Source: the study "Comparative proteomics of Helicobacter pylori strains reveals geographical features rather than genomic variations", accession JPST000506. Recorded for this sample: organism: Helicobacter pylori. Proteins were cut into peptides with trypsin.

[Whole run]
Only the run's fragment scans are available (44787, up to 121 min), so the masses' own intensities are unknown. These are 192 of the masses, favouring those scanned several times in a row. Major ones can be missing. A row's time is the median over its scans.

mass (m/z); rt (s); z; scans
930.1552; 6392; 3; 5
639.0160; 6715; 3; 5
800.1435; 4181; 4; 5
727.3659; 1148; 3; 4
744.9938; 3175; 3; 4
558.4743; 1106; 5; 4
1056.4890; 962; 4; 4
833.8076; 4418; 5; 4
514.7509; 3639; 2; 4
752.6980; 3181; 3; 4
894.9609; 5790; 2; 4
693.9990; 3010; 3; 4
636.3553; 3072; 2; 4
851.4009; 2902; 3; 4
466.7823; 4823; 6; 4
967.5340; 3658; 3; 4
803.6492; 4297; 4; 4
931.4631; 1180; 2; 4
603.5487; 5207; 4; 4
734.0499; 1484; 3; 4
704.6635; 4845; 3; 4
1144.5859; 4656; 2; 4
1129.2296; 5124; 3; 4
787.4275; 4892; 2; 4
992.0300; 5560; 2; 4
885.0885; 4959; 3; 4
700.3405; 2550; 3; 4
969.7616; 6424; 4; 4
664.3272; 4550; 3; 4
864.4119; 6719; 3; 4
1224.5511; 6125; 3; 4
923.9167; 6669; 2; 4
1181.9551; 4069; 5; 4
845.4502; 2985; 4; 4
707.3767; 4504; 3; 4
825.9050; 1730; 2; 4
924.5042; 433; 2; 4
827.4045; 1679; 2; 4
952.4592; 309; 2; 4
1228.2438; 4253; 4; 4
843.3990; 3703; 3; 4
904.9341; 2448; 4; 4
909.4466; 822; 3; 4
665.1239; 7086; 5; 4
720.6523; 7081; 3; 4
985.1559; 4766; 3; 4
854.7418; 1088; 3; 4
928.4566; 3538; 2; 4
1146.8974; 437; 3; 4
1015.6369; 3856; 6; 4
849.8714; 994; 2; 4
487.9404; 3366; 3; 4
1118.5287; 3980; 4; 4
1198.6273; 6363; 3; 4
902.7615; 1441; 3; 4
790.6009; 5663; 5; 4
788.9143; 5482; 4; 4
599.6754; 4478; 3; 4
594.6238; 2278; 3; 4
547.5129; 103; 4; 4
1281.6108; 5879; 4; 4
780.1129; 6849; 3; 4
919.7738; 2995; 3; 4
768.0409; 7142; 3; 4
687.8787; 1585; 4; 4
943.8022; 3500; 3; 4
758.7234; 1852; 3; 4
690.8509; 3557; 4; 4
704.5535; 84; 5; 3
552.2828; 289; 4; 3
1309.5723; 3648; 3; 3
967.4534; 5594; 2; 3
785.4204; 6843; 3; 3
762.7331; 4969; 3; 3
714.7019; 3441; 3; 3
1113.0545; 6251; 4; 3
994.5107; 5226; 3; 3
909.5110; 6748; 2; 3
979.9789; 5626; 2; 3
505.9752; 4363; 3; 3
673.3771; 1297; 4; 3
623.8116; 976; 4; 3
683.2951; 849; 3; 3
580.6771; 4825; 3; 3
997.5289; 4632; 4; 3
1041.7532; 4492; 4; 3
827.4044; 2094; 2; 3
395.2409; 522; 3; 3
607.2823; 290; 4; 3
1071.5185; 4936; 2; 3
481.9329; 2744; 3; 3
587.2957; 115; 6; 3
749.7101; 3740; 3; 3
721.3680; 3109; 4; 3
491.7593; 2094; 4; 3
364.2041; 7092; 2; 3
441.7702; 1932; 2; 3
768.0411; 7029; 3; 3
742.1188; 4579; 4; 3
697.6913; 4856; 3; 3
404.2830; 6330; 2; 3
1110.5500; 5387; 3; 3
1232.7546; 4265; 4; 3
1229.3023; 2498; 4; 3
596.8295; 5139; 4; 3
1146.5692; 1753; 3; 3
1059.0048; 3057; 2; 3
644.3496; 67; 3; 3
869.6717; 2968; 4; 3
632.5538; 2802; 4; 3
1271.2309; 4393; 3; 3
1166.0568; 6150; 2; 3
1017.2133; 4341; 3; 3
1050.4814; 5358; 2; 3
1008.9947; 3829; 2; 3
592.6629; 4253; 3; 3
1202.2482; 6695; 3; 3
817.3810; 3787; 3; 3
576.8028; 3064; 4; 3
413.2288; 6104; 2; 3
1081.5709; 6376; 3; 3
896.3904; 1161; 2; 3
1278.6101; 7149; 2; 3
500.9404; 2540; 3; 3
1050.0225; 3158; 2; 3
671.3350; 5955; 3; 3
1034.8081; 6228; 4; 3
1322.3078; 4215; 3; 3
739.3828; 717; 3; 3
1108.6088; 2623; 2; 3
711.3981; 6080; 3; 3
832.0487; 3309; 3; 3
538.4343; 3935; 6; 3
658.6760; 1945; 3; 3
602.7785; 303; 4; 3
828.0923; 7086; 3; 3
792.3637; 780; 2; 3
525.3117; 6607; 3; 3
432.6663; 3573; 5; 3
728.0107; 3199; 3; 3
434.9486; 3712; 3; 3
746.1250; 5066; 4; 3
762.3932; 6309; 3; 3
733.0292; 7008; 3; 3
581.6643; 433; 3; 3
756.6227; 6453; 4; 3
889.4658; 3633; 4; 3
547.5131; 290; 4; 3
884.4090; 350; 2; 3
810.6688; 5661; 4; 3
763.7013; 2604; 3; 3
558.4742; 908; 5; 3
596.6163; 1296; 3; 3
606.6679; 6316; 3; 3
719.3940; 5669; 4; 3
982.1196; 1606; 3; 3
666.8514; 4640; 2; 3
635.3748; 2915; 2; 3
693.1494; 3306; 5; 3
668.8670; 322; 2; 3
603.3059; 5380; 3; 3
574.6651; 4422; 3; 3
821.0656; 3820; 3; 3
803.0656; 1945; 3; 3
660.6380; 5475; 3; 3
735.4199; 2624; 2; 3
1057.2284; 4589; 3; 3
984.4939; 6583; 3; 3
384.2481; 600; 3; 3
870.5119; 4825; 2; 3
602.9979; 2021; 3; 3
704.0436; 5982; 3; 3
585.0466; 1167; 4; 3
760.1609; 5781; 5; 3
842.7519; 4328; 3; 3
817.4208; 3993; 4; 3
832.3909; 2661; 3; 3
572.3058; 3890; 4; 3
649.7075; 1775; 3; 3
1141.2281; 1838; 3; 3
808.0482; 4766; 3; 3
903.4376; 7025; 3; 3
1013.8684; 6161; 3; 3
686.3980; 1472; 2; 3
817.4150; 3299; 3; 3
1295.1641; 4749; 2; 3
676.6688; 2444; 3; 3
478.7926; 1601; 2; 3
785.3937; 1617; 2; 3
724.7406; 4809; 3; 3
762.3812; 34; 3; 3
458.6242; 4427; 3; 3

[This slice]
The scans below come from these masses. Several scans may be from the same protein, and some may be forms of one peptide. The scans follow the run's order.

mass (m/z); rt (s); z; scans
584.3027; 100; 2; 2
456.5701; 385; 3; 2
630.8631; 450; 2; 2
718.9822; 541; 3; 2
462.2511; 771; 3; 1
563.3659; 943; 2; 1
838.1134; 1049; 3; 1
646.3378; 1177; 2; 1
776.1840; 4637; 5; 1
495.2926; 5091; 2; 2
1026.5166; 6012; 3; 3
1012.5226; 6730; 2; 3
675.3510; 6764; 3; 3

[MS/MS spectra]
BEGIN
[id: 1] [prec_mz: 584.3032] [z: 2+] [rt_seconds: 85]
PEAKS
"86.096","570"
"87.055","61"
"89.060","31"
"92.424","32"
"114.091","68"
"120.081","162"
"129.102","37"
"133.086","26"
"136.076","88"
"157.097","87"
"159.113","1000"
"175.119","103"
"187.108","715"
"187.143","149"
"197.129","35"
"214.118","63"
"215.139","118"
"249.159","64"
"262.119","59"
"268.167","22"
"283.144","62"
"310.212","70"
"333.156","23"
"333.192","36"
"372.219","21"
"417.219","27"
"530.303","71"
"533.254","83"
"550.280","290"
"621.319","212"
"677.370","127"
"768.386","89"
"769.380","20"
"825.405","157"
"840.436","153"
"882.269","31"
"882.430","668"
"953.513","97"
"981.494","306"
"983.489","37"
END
Labelled peaks:
mz,ion
175.119,y1 +R
550.280,y4 +PFM
621.319,y5 +A
768.386,y6 +F
825.405,y7 +G
882.430,y8 +G
981.494,y9 +V
187.108,b2 +SV
533.254,y4-NH3
268.167,b3-H2O
159.113,a2
129.102,int(VG-CO)
157.097,int(VG)
214.118,int(VGG)
262.119,int(GGF)
333.156,int(GGFA)
120.081,Imm-F
769.380,y6 13C
Suggested sequence: SVVGGFAPFMR
Match confidence: 0.99
Source protein: Enoyl-ACP reductase (F7218_01660, A0A1Q4N084)

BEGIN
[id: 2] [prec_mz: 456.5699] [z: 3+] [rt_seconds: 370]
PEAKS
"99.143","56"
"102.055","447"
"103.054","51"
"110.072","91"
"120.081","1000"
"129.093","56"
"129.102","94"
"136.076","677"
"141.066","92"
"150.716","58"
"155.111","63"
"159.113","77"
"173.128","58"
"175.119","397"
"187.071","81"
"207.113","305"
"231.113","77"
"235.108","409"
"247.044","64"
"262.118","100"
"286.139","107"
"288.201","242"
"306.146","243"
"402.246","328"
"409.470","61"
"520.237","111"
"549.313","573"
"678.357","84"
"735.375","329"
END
Labelled peaks:
mz,ion
175.119,y1 +R
288.201,y2 +I
402.246,y3 +N
549.313,y4 +F
678.357,y5 +E
735.375,y6 +G
235.108,b2 +YA
306.146,b3 +A
520.237,b5 +VD
207.113,a2
187.071,int(GE)
262.118,int(FN)
286.139,int(AVD)
102.055,Imm-E
120.081,Imm-F
136.076,Imm-Y
Suggested sequence: YAAVDLGEFNIR
Match confidence: 0.99
Source protein: Enoyl-ACP reductase (F7218_01660, A0A1Q4N084)

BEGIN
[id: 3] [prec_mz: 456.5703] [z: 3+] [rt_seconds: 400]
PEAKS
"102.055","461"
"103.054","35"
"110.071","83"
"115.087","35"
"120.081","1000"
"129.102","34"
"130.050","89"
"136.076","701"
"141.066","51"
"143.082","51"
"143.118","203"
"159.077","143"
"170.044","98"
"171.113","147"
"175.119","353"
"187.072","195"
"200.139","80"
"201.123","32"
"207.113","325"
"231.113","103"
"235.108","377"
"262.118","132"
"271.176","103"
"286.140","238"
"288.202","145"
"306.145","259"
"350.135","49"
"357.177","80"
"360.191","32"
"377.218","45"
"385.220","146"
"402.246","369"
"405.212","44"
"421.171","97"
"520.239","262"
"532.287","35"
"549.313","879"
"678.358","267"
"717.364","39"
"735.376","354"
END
The same precursor as scan 2. Recurring here: that scan's b3, b5, y1, y2, y3, y4, y5 and y6.
Labelled peaks:
mz,ion
175.119,y1 +R
288.202,y2 +I
402.246,y3 +N
549.313,y4 +F
678.358,y5 +E
735.376,y6 +G
235.108,b2 +YA
306.145,b3 +A
405.212,b4 +V
520.239,b5 +D
271.176,y2-NH3
385.220,y3-NH3
532.287,y4-NH3
717.364,y6-H2O
207.113,a2
377.218,a4
115.087,int(AA-CO)
143.082,int(AA)
143.118,int(AV-CO)
159.077,int(GE-CO)
171.113,int(AV)
187.072,int(GE)
262.118,int(FN)
286.140,int(AVD)
357.177,int(AAVD)
102.055,Imm-E
120.081,Imm-F
136.076,Imm-Y
Suggested sequence: YAAVDLGEFNIR
Match confidence: 0.99
Source protein: Enoyl-ACP reductase (F7218_01660, A0A1Q4N084)

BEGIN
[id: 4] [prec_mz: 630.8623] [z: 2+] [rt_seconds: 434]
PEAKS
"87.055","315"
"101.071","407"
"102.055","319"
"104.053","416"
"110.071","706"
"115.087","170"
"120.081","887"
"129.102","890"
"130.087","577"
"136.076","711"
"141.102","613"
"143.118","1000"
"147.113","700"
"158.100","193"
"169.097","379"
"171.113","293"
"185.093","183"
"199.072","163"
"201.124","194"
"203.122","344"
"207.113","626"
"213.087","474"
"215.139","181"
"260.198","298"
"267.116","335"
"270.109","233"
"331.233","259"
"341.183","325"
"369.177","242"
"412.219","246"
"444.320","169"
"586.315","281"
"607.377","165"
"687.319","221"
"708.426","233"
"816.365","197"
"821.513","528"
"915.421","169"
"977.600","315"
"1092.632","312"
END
Labelled peaks:
mz,ion
147.113,y1 +K
260.198,y2 +L
331.233,y3 +A
444.320,y4 +I
607.377,y5 +Y
708.426,y6 +T
821.513,y7 +L
977.600,y9 +GV
1092.632,y10 +D
169.097,b2 +AP
129.102,y1-H2O
130.087,y1-NH3
141.102,a2
270.109,int(PDG)
369.177,int(PDGV)
136.076,Imm-Y
Suggested sequence: APDGVLTYIALK
Match confidence: 0.99
Source protein: RNA-binding protein KhpB N-terminal domain-containing protein (HPATCC43504_01599, A0AAD1G4L4)

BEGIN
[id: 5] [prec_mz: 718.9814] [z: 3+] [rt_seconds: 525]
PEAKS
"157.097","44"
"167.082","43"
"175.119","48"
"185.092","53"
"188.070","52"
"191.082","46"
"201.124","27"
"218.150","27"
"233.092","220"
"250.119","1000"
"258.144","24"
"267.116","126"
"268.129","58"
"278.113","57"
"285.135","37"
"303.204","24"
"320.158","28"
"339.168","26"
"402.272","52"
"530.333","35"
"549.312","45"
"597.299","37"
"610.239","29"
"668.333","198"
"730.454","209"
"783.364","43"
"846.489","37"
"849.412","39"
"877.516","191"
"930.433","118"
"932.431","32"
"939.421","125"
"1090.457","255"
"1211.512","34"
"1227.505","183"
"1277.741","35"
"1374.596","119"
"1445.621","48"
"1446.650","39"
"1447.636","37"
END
Labelled peaks:
mz,ion
175.119,y1 +R
597.299,y5
668.333,y6 +A
783.364,y7 +D
930.433,y8 +F
1090.457,y9 +C[+57.0215]
1227.505,y10 +H
1374.596,y11 +F
1445.621,y12 +A
939.421,y16^2
278.113,b2 +NY
250.119,a2
157.097,int(PS-CO)
167.082,int(PS-H2O)
185.092,int(PS)
285.135,int(FH)
320.158,int(TFA)
Suggested sequence: NYPSTFAFHC[+57.0215]FDATSSFR
Match confidence: 0.99
Source protein: Potassium transporter TrkA (C2842_01460, A0AAN1MXT4)

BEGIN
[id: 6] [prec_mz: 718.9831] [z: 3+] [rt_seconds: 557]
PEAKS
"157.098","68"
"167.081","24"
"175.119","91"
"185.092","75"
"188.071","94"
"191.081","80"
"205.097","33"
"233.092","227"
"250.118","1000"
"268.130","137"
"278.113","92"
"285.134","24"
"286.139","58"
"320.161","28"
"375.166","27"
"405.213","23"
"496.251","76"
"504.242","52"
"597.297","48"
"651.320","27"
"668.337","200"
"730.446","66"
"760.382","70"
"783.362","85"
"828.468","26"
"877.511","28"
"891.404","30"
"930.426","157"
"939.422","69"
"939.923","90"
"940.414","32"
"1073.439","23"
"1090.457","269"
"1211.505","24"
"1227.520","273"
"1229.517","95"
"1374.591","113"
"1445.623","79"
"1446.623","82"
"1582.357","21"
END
Same precursor as scan 5. The peaks in common include scan 5's y6, y7, y8, y9, y10, y11, y12 and y16^2.
Labelled peaks:
mz,ion
175.119,y1 +R
496.251,y4 +SSF
597.297,y5 +T
668.337,y6 +A
783.362,y7 +D
930.426,y8 +F
1090.457,y9 +C[+57.0215]
1227.520,y10 +H
1374.591,y11 +F
1445.623,y12 +A
939.422,y16^2
278.113,b2 +NY
375.166,b3 +P
1073.439,y9-NH3
250.118,a2
157.098,int(PS-CO)
167.081,int(PS-H2O)
185.092,int(PS)
268.130,int(PST-H2O)
285.134,int(FH)
286.139,int(PST)
320.161,int(TFA)
504.242,int(PSTFA)
651.320,int(PSTFAF)
939.923,y16^2 13C
940.414,y16^2 13C2
1446.623,y12 13C
Suggested sequence: NYPSTFAFHC[+57.0215]FDATSSFR
Match confidence: 0.99
Source protein: Potassium transporter TrkA (C2842_01460, A0AAN1MXT4)

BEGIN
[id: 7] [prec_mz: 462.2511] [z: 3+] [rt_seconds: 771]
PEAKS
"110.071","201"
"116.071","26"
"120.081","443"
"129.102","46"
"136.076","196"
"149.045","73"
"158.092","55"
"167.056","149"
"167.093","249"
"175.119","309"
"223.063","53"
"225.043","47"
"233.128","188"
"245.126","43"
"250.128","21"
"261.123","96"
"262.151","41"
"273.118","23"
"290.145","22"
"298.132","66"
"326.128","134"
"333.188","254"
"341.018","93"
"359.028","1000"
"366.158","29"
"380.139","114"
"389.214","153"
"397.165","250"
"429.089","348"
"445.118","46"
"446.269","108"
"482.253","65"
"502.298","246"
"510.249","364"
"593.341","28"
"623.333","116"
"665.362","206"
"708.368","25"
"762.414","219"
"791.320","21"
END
Labelled peaks:
mz,ion
175.119,y1 +R
290.145,y2 +D
389.214,y3 +V
502.298,y4 +I
665.362,y5 +Y
333.188,y5^2
762.414,y6 +P
326.128,b2 +[+57.0215]-HM
397.165,b3 +A
510.249,b4 +L
623.333,b5 +I
158.092,y1-NH3
273.118,y2-NH3
167.093,a1
298.132,a2
482.253,a4
233.128,int(PY-CO)
261.123,int(PY)
110.071,Imm-H
136.076,Imm-Y
Suggested sequence: [+57.0215]-HMALIPYIVDR
Match confidence: 0.45
Alternatives: H[+57.0215]MALIPYIVDR - 0.25; HM[+57.0215]ALIPYIVDR - 0.05
The site of the modification is ambiguous.
Source protein: Small ribosomal subunit protein bS18 (rpsR, P66459), if the peptide is right

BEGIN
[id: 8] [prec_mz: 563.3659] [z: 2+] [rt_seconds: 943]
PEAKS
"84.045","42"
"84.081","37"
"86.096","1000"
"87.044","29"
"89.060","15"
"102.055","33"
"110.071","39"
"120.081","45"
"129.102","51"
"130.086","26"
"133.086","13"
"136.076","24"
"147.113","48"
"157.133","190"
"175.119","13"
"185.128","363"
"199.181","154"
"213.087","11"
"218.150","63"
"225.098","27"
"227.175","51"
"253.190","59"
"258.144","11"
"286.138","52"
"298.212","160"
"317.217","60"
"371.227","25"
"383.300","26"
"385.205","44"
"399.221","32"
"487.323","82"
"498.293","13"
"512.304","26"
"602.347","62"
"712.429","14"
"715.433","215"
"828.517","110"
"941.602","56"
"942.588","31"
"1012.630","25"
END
Labelled peaks:
mz,ion
147.113,y1 +K
218.150,y2 +A
317.217,y3 +V
487.323,y5 +GI
602.347,y6 +D
715.433,y7 +L
828.517,y8 +I
941.602,y9 +L
1012.630,y10 +A
185.128,b2 +IA
298.212,b3 +L
129.102,y1-H2O
130.086,y1-NH3
157.133,a2
199.181,int(LI-CO)
227.175,int(LI)
286.138,int(LDG)
385.205,int(DGIV)
399.221,int(ILDG)
84.081,Imm-K-NH3
86.096,Imm-L/I
Suggested sequence: IALILDGIVAK
Match confidence: 0.99
Source protein: Potassium transporter TrkA (C2842_01460, A0AAN1MXT4)

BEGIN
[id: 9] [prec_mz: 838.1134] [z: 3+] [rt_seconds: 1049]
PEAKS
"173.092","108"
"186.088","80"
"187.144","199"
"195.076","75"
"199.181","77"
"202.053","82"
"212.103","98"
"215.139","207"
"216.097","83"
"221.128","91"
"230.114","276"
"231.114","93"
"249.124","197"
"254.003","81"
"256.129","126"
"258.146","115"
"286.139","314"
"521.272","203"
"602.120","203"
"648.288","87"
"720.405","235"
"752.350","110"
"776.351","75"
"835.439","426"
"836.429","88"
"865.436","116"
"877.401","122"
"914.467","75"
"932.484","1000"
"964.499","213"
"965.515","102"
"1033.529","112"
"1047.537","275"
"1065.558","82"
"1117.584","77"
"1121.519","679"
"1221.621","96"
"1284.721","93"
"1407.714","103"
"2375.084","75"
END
Labelled peaks:
mz,ion
720.405,y7
835.439,y8 +N[+0.9840]
932.484,y9 +P
1033.529,y10 +T
752.350,b6
865.436,b7 +I
964.499,b8 +V
1065.558,b9 +T
258.146,y2-NH3
1047.537,b9-H2O
199.181,a2
186.088,int(GGA)
836.429,y8 13C
965.515,b8 13C
Suggested sequence: LIC[+57.0215]NHNIVTITSLTPN[+0.9840]GGAFLQK
Match confidence: 0.90
Source protein: Anthranilate synthase component 1 (trpE, O25869)

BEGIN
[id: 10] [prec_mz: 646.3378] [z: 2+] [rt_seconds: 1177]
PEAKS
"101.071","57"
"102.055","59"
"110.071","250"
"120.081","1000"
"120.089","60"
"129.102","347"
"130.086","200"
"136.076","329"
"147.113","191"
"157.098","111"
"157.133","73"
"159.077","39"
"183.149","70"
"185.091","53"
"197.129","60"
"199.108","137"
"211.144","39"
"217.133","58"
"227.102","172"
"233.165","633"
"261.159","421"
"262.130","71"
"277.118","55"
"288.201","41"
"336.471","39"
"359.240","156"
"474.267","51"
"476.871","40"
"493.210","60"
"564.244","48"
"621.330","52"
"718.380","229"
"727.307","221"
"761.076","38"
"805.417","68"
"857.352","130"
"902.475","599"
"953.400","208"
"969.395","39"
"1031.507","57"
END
Labelled peaks:
mz,ion
288.201,y2 +LR
359.240,y3 +A
474.267,y4 +D
621.330,y5 +F
718.380,y6 +P
805.417,y7 +S
902.475,y8 +P
1031.507,y9 +E
261.159,b2 +LF
233.165,a2
157.098,int(PS-CO)
185.091,int(PS)
199.108,int(EP-CO)
227.102,int(EP)
277.118,int(FE)
102.055,Imm-E
120.081,Imm-F
Suggested sequence: LFEPSPFDALR
Match confidence: 0.99
Source protein: Anthranilate synthase component 1 (trpE, O25869)

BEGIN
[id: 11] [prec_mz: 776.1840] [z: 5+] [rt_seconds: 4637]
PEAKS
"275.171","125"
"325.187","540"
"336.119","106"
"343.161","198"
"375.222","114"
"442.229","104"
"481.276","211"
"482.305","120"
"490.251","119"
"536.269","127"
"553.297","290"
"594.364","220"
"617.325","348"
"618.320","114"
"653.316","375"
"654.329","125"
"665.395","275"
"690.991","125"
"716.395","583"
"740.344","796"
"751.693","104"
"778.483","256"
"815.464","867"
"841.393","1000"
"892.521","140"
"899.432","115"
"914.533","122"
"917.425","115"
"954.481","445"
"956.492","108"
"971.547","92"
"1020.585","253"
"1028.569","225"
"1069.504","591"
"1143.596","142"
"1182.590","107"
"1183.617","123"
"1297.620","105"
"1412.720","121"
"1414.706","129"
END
Labelled peaks:
mz,ion
375.222,y3 +DLK
490.251,y4 +D
653.316,y5 +Y
740.344,y6 +S
841.393,y7 +T
954.481,y8 +L
1069.504,y9 +D
1182.590,y10 +L
917.425,b16^2
325.187,int(PLN)
343.161,int(NLD)
553.297,int(PLNLD)
654.329,y5 13C
Suggested sequence: RENEDRLSDFDAIASNHVSITPLNLDLTSYDDLK
Match confidence: 0.90
Source protein: 5'-nucleotidase SurE (surE, A0AAE7P4F1)

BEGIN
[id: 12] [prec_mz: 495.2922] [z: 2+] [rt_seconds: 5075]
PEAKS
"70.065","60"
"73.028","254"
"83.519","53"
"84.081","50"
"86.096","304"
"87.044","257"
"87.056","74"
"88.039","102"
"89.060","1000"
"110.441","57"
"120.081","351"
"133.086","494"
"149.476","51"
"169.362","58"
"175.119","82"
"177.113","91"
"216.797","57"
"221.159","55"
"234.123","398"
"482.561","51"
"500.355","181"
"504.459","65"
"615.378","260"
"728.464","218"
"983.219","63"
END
Labelled peaks:
mz,ion
175.119,y1 +R
500.355,y4 +LVL
615.378,y5 +D
728.464,y6 +L
87.056,a1
234.123,a2
86.096,Imm-L/I
88.039,Imm-D
120.081,Imm-F
Suggested sequence: NFLDLVLR
Match confidence: 0.99
Source protein: Potassium transporter TrkA (C2842_01460, A0AAN1MXT4)

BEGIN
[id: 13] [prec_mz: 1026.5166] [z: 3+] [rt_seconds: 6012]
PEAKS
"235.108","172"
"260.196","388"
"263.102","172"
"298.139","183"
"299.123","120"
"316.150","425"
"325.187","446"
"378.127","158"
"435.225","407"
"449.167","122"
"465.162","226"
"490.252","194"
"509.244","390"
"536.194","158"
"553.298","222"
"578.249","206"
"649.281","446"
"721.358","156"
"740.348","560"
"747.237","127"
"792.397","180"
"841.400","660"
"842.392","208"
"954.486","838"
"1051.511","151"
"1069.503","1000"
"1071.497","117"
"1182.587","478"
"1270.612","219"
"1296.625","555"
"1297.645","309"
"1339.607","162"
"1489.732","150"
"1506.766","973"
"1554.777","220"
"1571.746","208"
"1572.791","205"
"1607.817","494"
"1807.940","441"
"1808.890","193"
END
Relative to scan 11, this peptide measures about 799.36 Da lighter. The peaks in common include scan 11's y4, y6, y7, y8, y9 and y10.
Labelled peaks:
mz,ion
260.196,y2 +LK
490.252,y4 +DD
740.348,y6 +SY
841.400,y7 +T
954.486,y8 +L
1069.503,y9 +D
1182.587,y10 +L
1296.625,y11 +N
1506.766,y13 +PL
1607.817,y14 +T
1807.940,y16 +SI
316.150,b3 +LSD
578.249,b5 +FD
649.281,b6 +A
1270.612,b12
1571.746,b15 +SIT
1051.511,y9-H2O
1489.732,y13-NH3
298.139,b3-H2O
1339.607,b13-H2O
235.108,int(DF-CO)
263.102,int(DF)
325.187,int(PLN)
378.127,int(DFD)
449.167,int(DFDA)
465.162,int(SDFD)
553.298,int(PLNLD)
842.392,y7 13C
1297.645,y11 13C
Suggested sequence: LSDFDAIASNHVSITPLNLDLTSYDDLK
Match confidence: 0.99
Source protein: 5'-nucleotidase SurE (surE, A0AAE7P4F1)

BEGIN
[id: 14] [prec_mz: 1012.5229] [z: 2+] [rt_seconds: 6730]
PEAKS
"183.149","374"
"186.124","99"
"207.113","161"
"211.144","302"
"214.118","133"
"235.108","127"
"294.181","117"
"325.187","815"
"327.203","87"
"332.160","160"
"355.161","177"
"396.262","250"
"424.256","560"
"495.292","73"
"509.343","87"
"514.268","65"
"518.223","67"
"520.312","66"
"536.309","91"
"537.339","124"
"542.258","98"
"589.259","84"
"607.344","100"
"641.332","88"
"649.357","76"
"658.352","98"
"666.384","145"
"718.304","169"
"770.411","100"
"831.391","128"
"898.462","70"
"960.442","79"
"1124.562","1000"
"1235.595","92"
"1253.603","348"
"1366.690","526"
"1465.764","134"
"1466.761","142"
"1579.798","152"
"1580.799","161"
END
Labelled peaks:
mz,ion
294.181,y2 +FK
536.309,y4 +EL
607.344,y5 +A
770.411,y6 +Y
898.462,y7 +Q
1124.562,y9 +PE
1253.603,y10 +E
1366.690,y11 +L
1465.764,y12 +V
1579.798,y13 +N
235.108,b2 +AY
332.160,b3 +P
658.352,b6 +LNV
1235.595,y10-H2O
542.258,b5-NH3
641.332,b6-NH3
207.113,a2
183.149,int(PL-CO)
186.124,int(NV-CO)
211.144,int(PL)
214.118,int(NV)
325.187,int(PLN)
327.203,int(LNV)
355.161,int(PEQ)
424.256,int(PLNV)
518.223,int(PEQY)
537.339,int(PLNVL)
589.259,int(PEQYA)
666.384,int(PLNVLE)
718.304,int(PEQYAE)
1466.761,y12 13C
1580.799,y13 13C
Suggested sequence: AYPLNVLEPEQYAELFK
Match confidence: 0.99
Source protein: Enoyl-ACP reductase (F7218_01660, A0A1Q4N084)

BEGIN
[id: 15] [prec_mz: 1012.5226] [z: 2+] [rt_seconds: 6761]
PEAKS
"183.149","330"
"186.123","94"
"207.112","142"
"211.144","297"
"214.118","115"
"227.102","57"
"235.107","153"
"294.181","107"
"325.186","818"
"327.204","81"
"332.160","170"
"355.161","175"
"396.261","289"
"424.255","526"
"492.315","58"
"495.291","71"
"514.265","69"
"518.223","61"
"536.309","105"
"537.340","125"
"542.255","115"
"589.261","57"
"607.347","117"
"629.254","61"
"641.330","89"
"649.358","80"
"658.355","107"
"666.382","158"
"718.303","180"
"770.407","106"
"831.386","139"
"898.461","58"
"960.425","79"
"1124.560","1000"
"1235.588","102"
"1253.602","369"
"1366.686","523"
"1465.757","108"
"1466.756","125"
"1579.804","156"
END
The same precursor as scan 14. Shared peaks include scan 14's y5, y6, y7, y9, y10, y11, y12 and y13.
Labelled peaks:
mz,ion
294.181,y2 +FK
536.309,y4 +EL
607.347,y5 +A
770.407,y6 +Y
898.461,y7 +Q
1124.560,y9 +PE
1253.602,y10 +E
1366.686,y11 +L
1465.757,y12 +V
1579.804,y13 +N
235.107,b2 +AY
332.160,b3 +P
658.355,b6 +LNV
1235.588,y10-H2O
542.255,b5-NH3
641.330,b6-NH3
207.112,a2
183.149,int(PL-CO)
186.123,int(NV-CO)
211.144,int(PL)
214.118,int(NV)
227.102,int(EP)
325.186,int(PLN)
327.204,int(LNV)
355.161,int(PEQ)
424.255,int(PLNV)
518.223,int(PEQY)
537.340,int(PLNVL)
589.261,int(PEQYA)
666.382,int(PLNVLE)
718.303,int(PEQYAE)
1466.756,y12 13C
Suggested sequence: AYPLNVLEPEQYAELFK
Match confidence: 0.99
Source protein: Enoyl-ACP reductase (F7218_01660, A0A1Q4N084)

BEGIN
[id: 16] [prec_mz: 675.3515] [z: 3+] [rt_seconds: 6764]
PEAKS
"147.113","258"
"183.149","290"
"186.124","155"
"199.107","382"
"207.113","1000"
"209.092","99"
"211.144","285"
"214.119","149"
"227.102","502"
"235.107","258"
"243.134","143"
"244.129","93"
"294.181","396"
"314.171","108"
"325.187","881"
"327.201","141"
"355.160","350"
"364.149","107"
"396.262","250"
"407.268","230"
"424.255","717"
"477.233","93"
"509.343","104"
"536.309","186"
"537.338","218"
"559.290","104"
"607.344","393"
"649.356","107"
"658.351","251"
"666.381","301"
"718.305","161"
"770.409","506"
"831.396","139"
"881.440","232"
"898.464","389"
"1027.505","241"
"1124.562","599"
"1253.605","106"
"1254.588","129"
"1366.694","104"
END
The same neutral mass as scan 14, at another charge. The peaks in common include scan 14's y2, y4, y5, y6, y7, y9, y10 and y11.
Labelled peaks:
mz,ion
147.113,y1 +K
294.181,y2 +F
407.268,y3 +L
536.309,y4 +E
607.344,y5 +A
770.409,y6 +Y
898.464,y7 +Q
1027.505,y8 +E
1124.562,y9 +P
1253.605,y10 +E
1366.694,y11 +L
235.107,b2 +AY
559.290,b5 +PLN
658.351,b6 +V
881.440,y7-NH3
207.113,a2
183.149,int(PL-CO)
186.124,int(NV-CO)
199.107,int(EP-CO)
209.092,int(EP-H2O)
211.144,int(PL)
214.119,int(NV)
227.102,int(EP)
243.134,int(LE)
314.171,int(AEL)
325.187,int(PLN)
327.201,int(LNV)
355.160,int(PEQ)
364.149,int(YAE)
424.255,int(PLNV)
477.233,int(YAEL)
537.338,int(PLNVL)
666.381,int(PLNVLE)
718.305,int(PEQYAE)
1254.588,y10 13C
Suggested sequence: AYPLNVLEPEQYAELFK
Match confidence: 0.99
Source protein: Enoyl-ACP reductase (F7218_01660, A0A1Q4N084)

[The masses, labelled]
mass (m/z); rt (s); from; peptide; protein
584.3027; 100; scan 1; SVVGGFAPFMR; Enoyl-ACP reductase (A0A1Q4N084)
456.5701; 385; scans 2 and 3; YAAVDLGEFNIR; Enoyl-ACP reductase (A0A1Q4N084)
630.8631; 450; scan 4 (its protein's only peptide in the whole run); APDGVLTYIALK; RNA-binding protein KhpB N-terminal domain-containing protein (A0AAD1G4L4) (rests on one peptide)
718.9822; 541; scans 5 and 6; NYPSTFAFHC[+57.0215]FDATSSFR; Potassium transporter TrkA (A0AAN1MXT4)
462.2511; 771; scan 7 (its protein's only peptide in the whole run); [+57.0215]-HMALIPYIVDR (only a guess); rpsR, if the peptide is right (rests on one peptide)
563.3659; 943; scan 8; IALILDGIVAK; Potassium transporter TrkA (A0AAN1MXT4)
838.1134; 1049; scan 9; LIC[+57.0215]NHNIVTITSLTPN[+0.9840]GGAFLQK; trpE
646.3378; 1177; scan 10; LFEPSPFDALR; trpE
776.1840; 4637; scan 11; RENEDRLSDFDAIASNHVSITPLNLDLTSYDDLK; surE
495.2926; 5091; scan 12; NFLDLVLR; Potassium transporter TrkA (A0AAN1MXT4)
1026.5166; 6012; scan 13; LSDFDAIASNHVSITPLNLDLTSYDDLK; surE
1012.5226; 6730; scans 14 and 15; AYPLNVLEPEQYAELFK; Enoyl-ACP reductase (A0A1Q4N084)
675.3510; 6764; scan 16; AYPLNVLEPEQYAELFK; Enoyl-ACP reductase (A0A1Q4N084)

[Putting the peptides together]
- Scans 1, 2, 3, 14, 15 and 16: 3 peptides of Enoyl-ACP reductase (F7218_01660, A0A1Q4N084). These scans cover residues 64-80, 102-112 and 179-190 of its 262 residues.
- Scans 5, 6, 8 and 12: 3 peptides of Potassium transporter TrkA (C2842_01460, A0AAN1MXT4). These scans cover residues 6-24 and 45-62 of its 480 residues.
- Scans 9 and 10: 2 peptides of Anthranilate synthase component 1 (trpE, O25869). These scans cover residues 52-74 and 105-115 of its 500 residues.
- Scans 11 and 13: 2 peptides of 5'-nucleotidase SurE (surE, A0AAE7P4F1). These scans cover residues 223-256 of its 267 residues.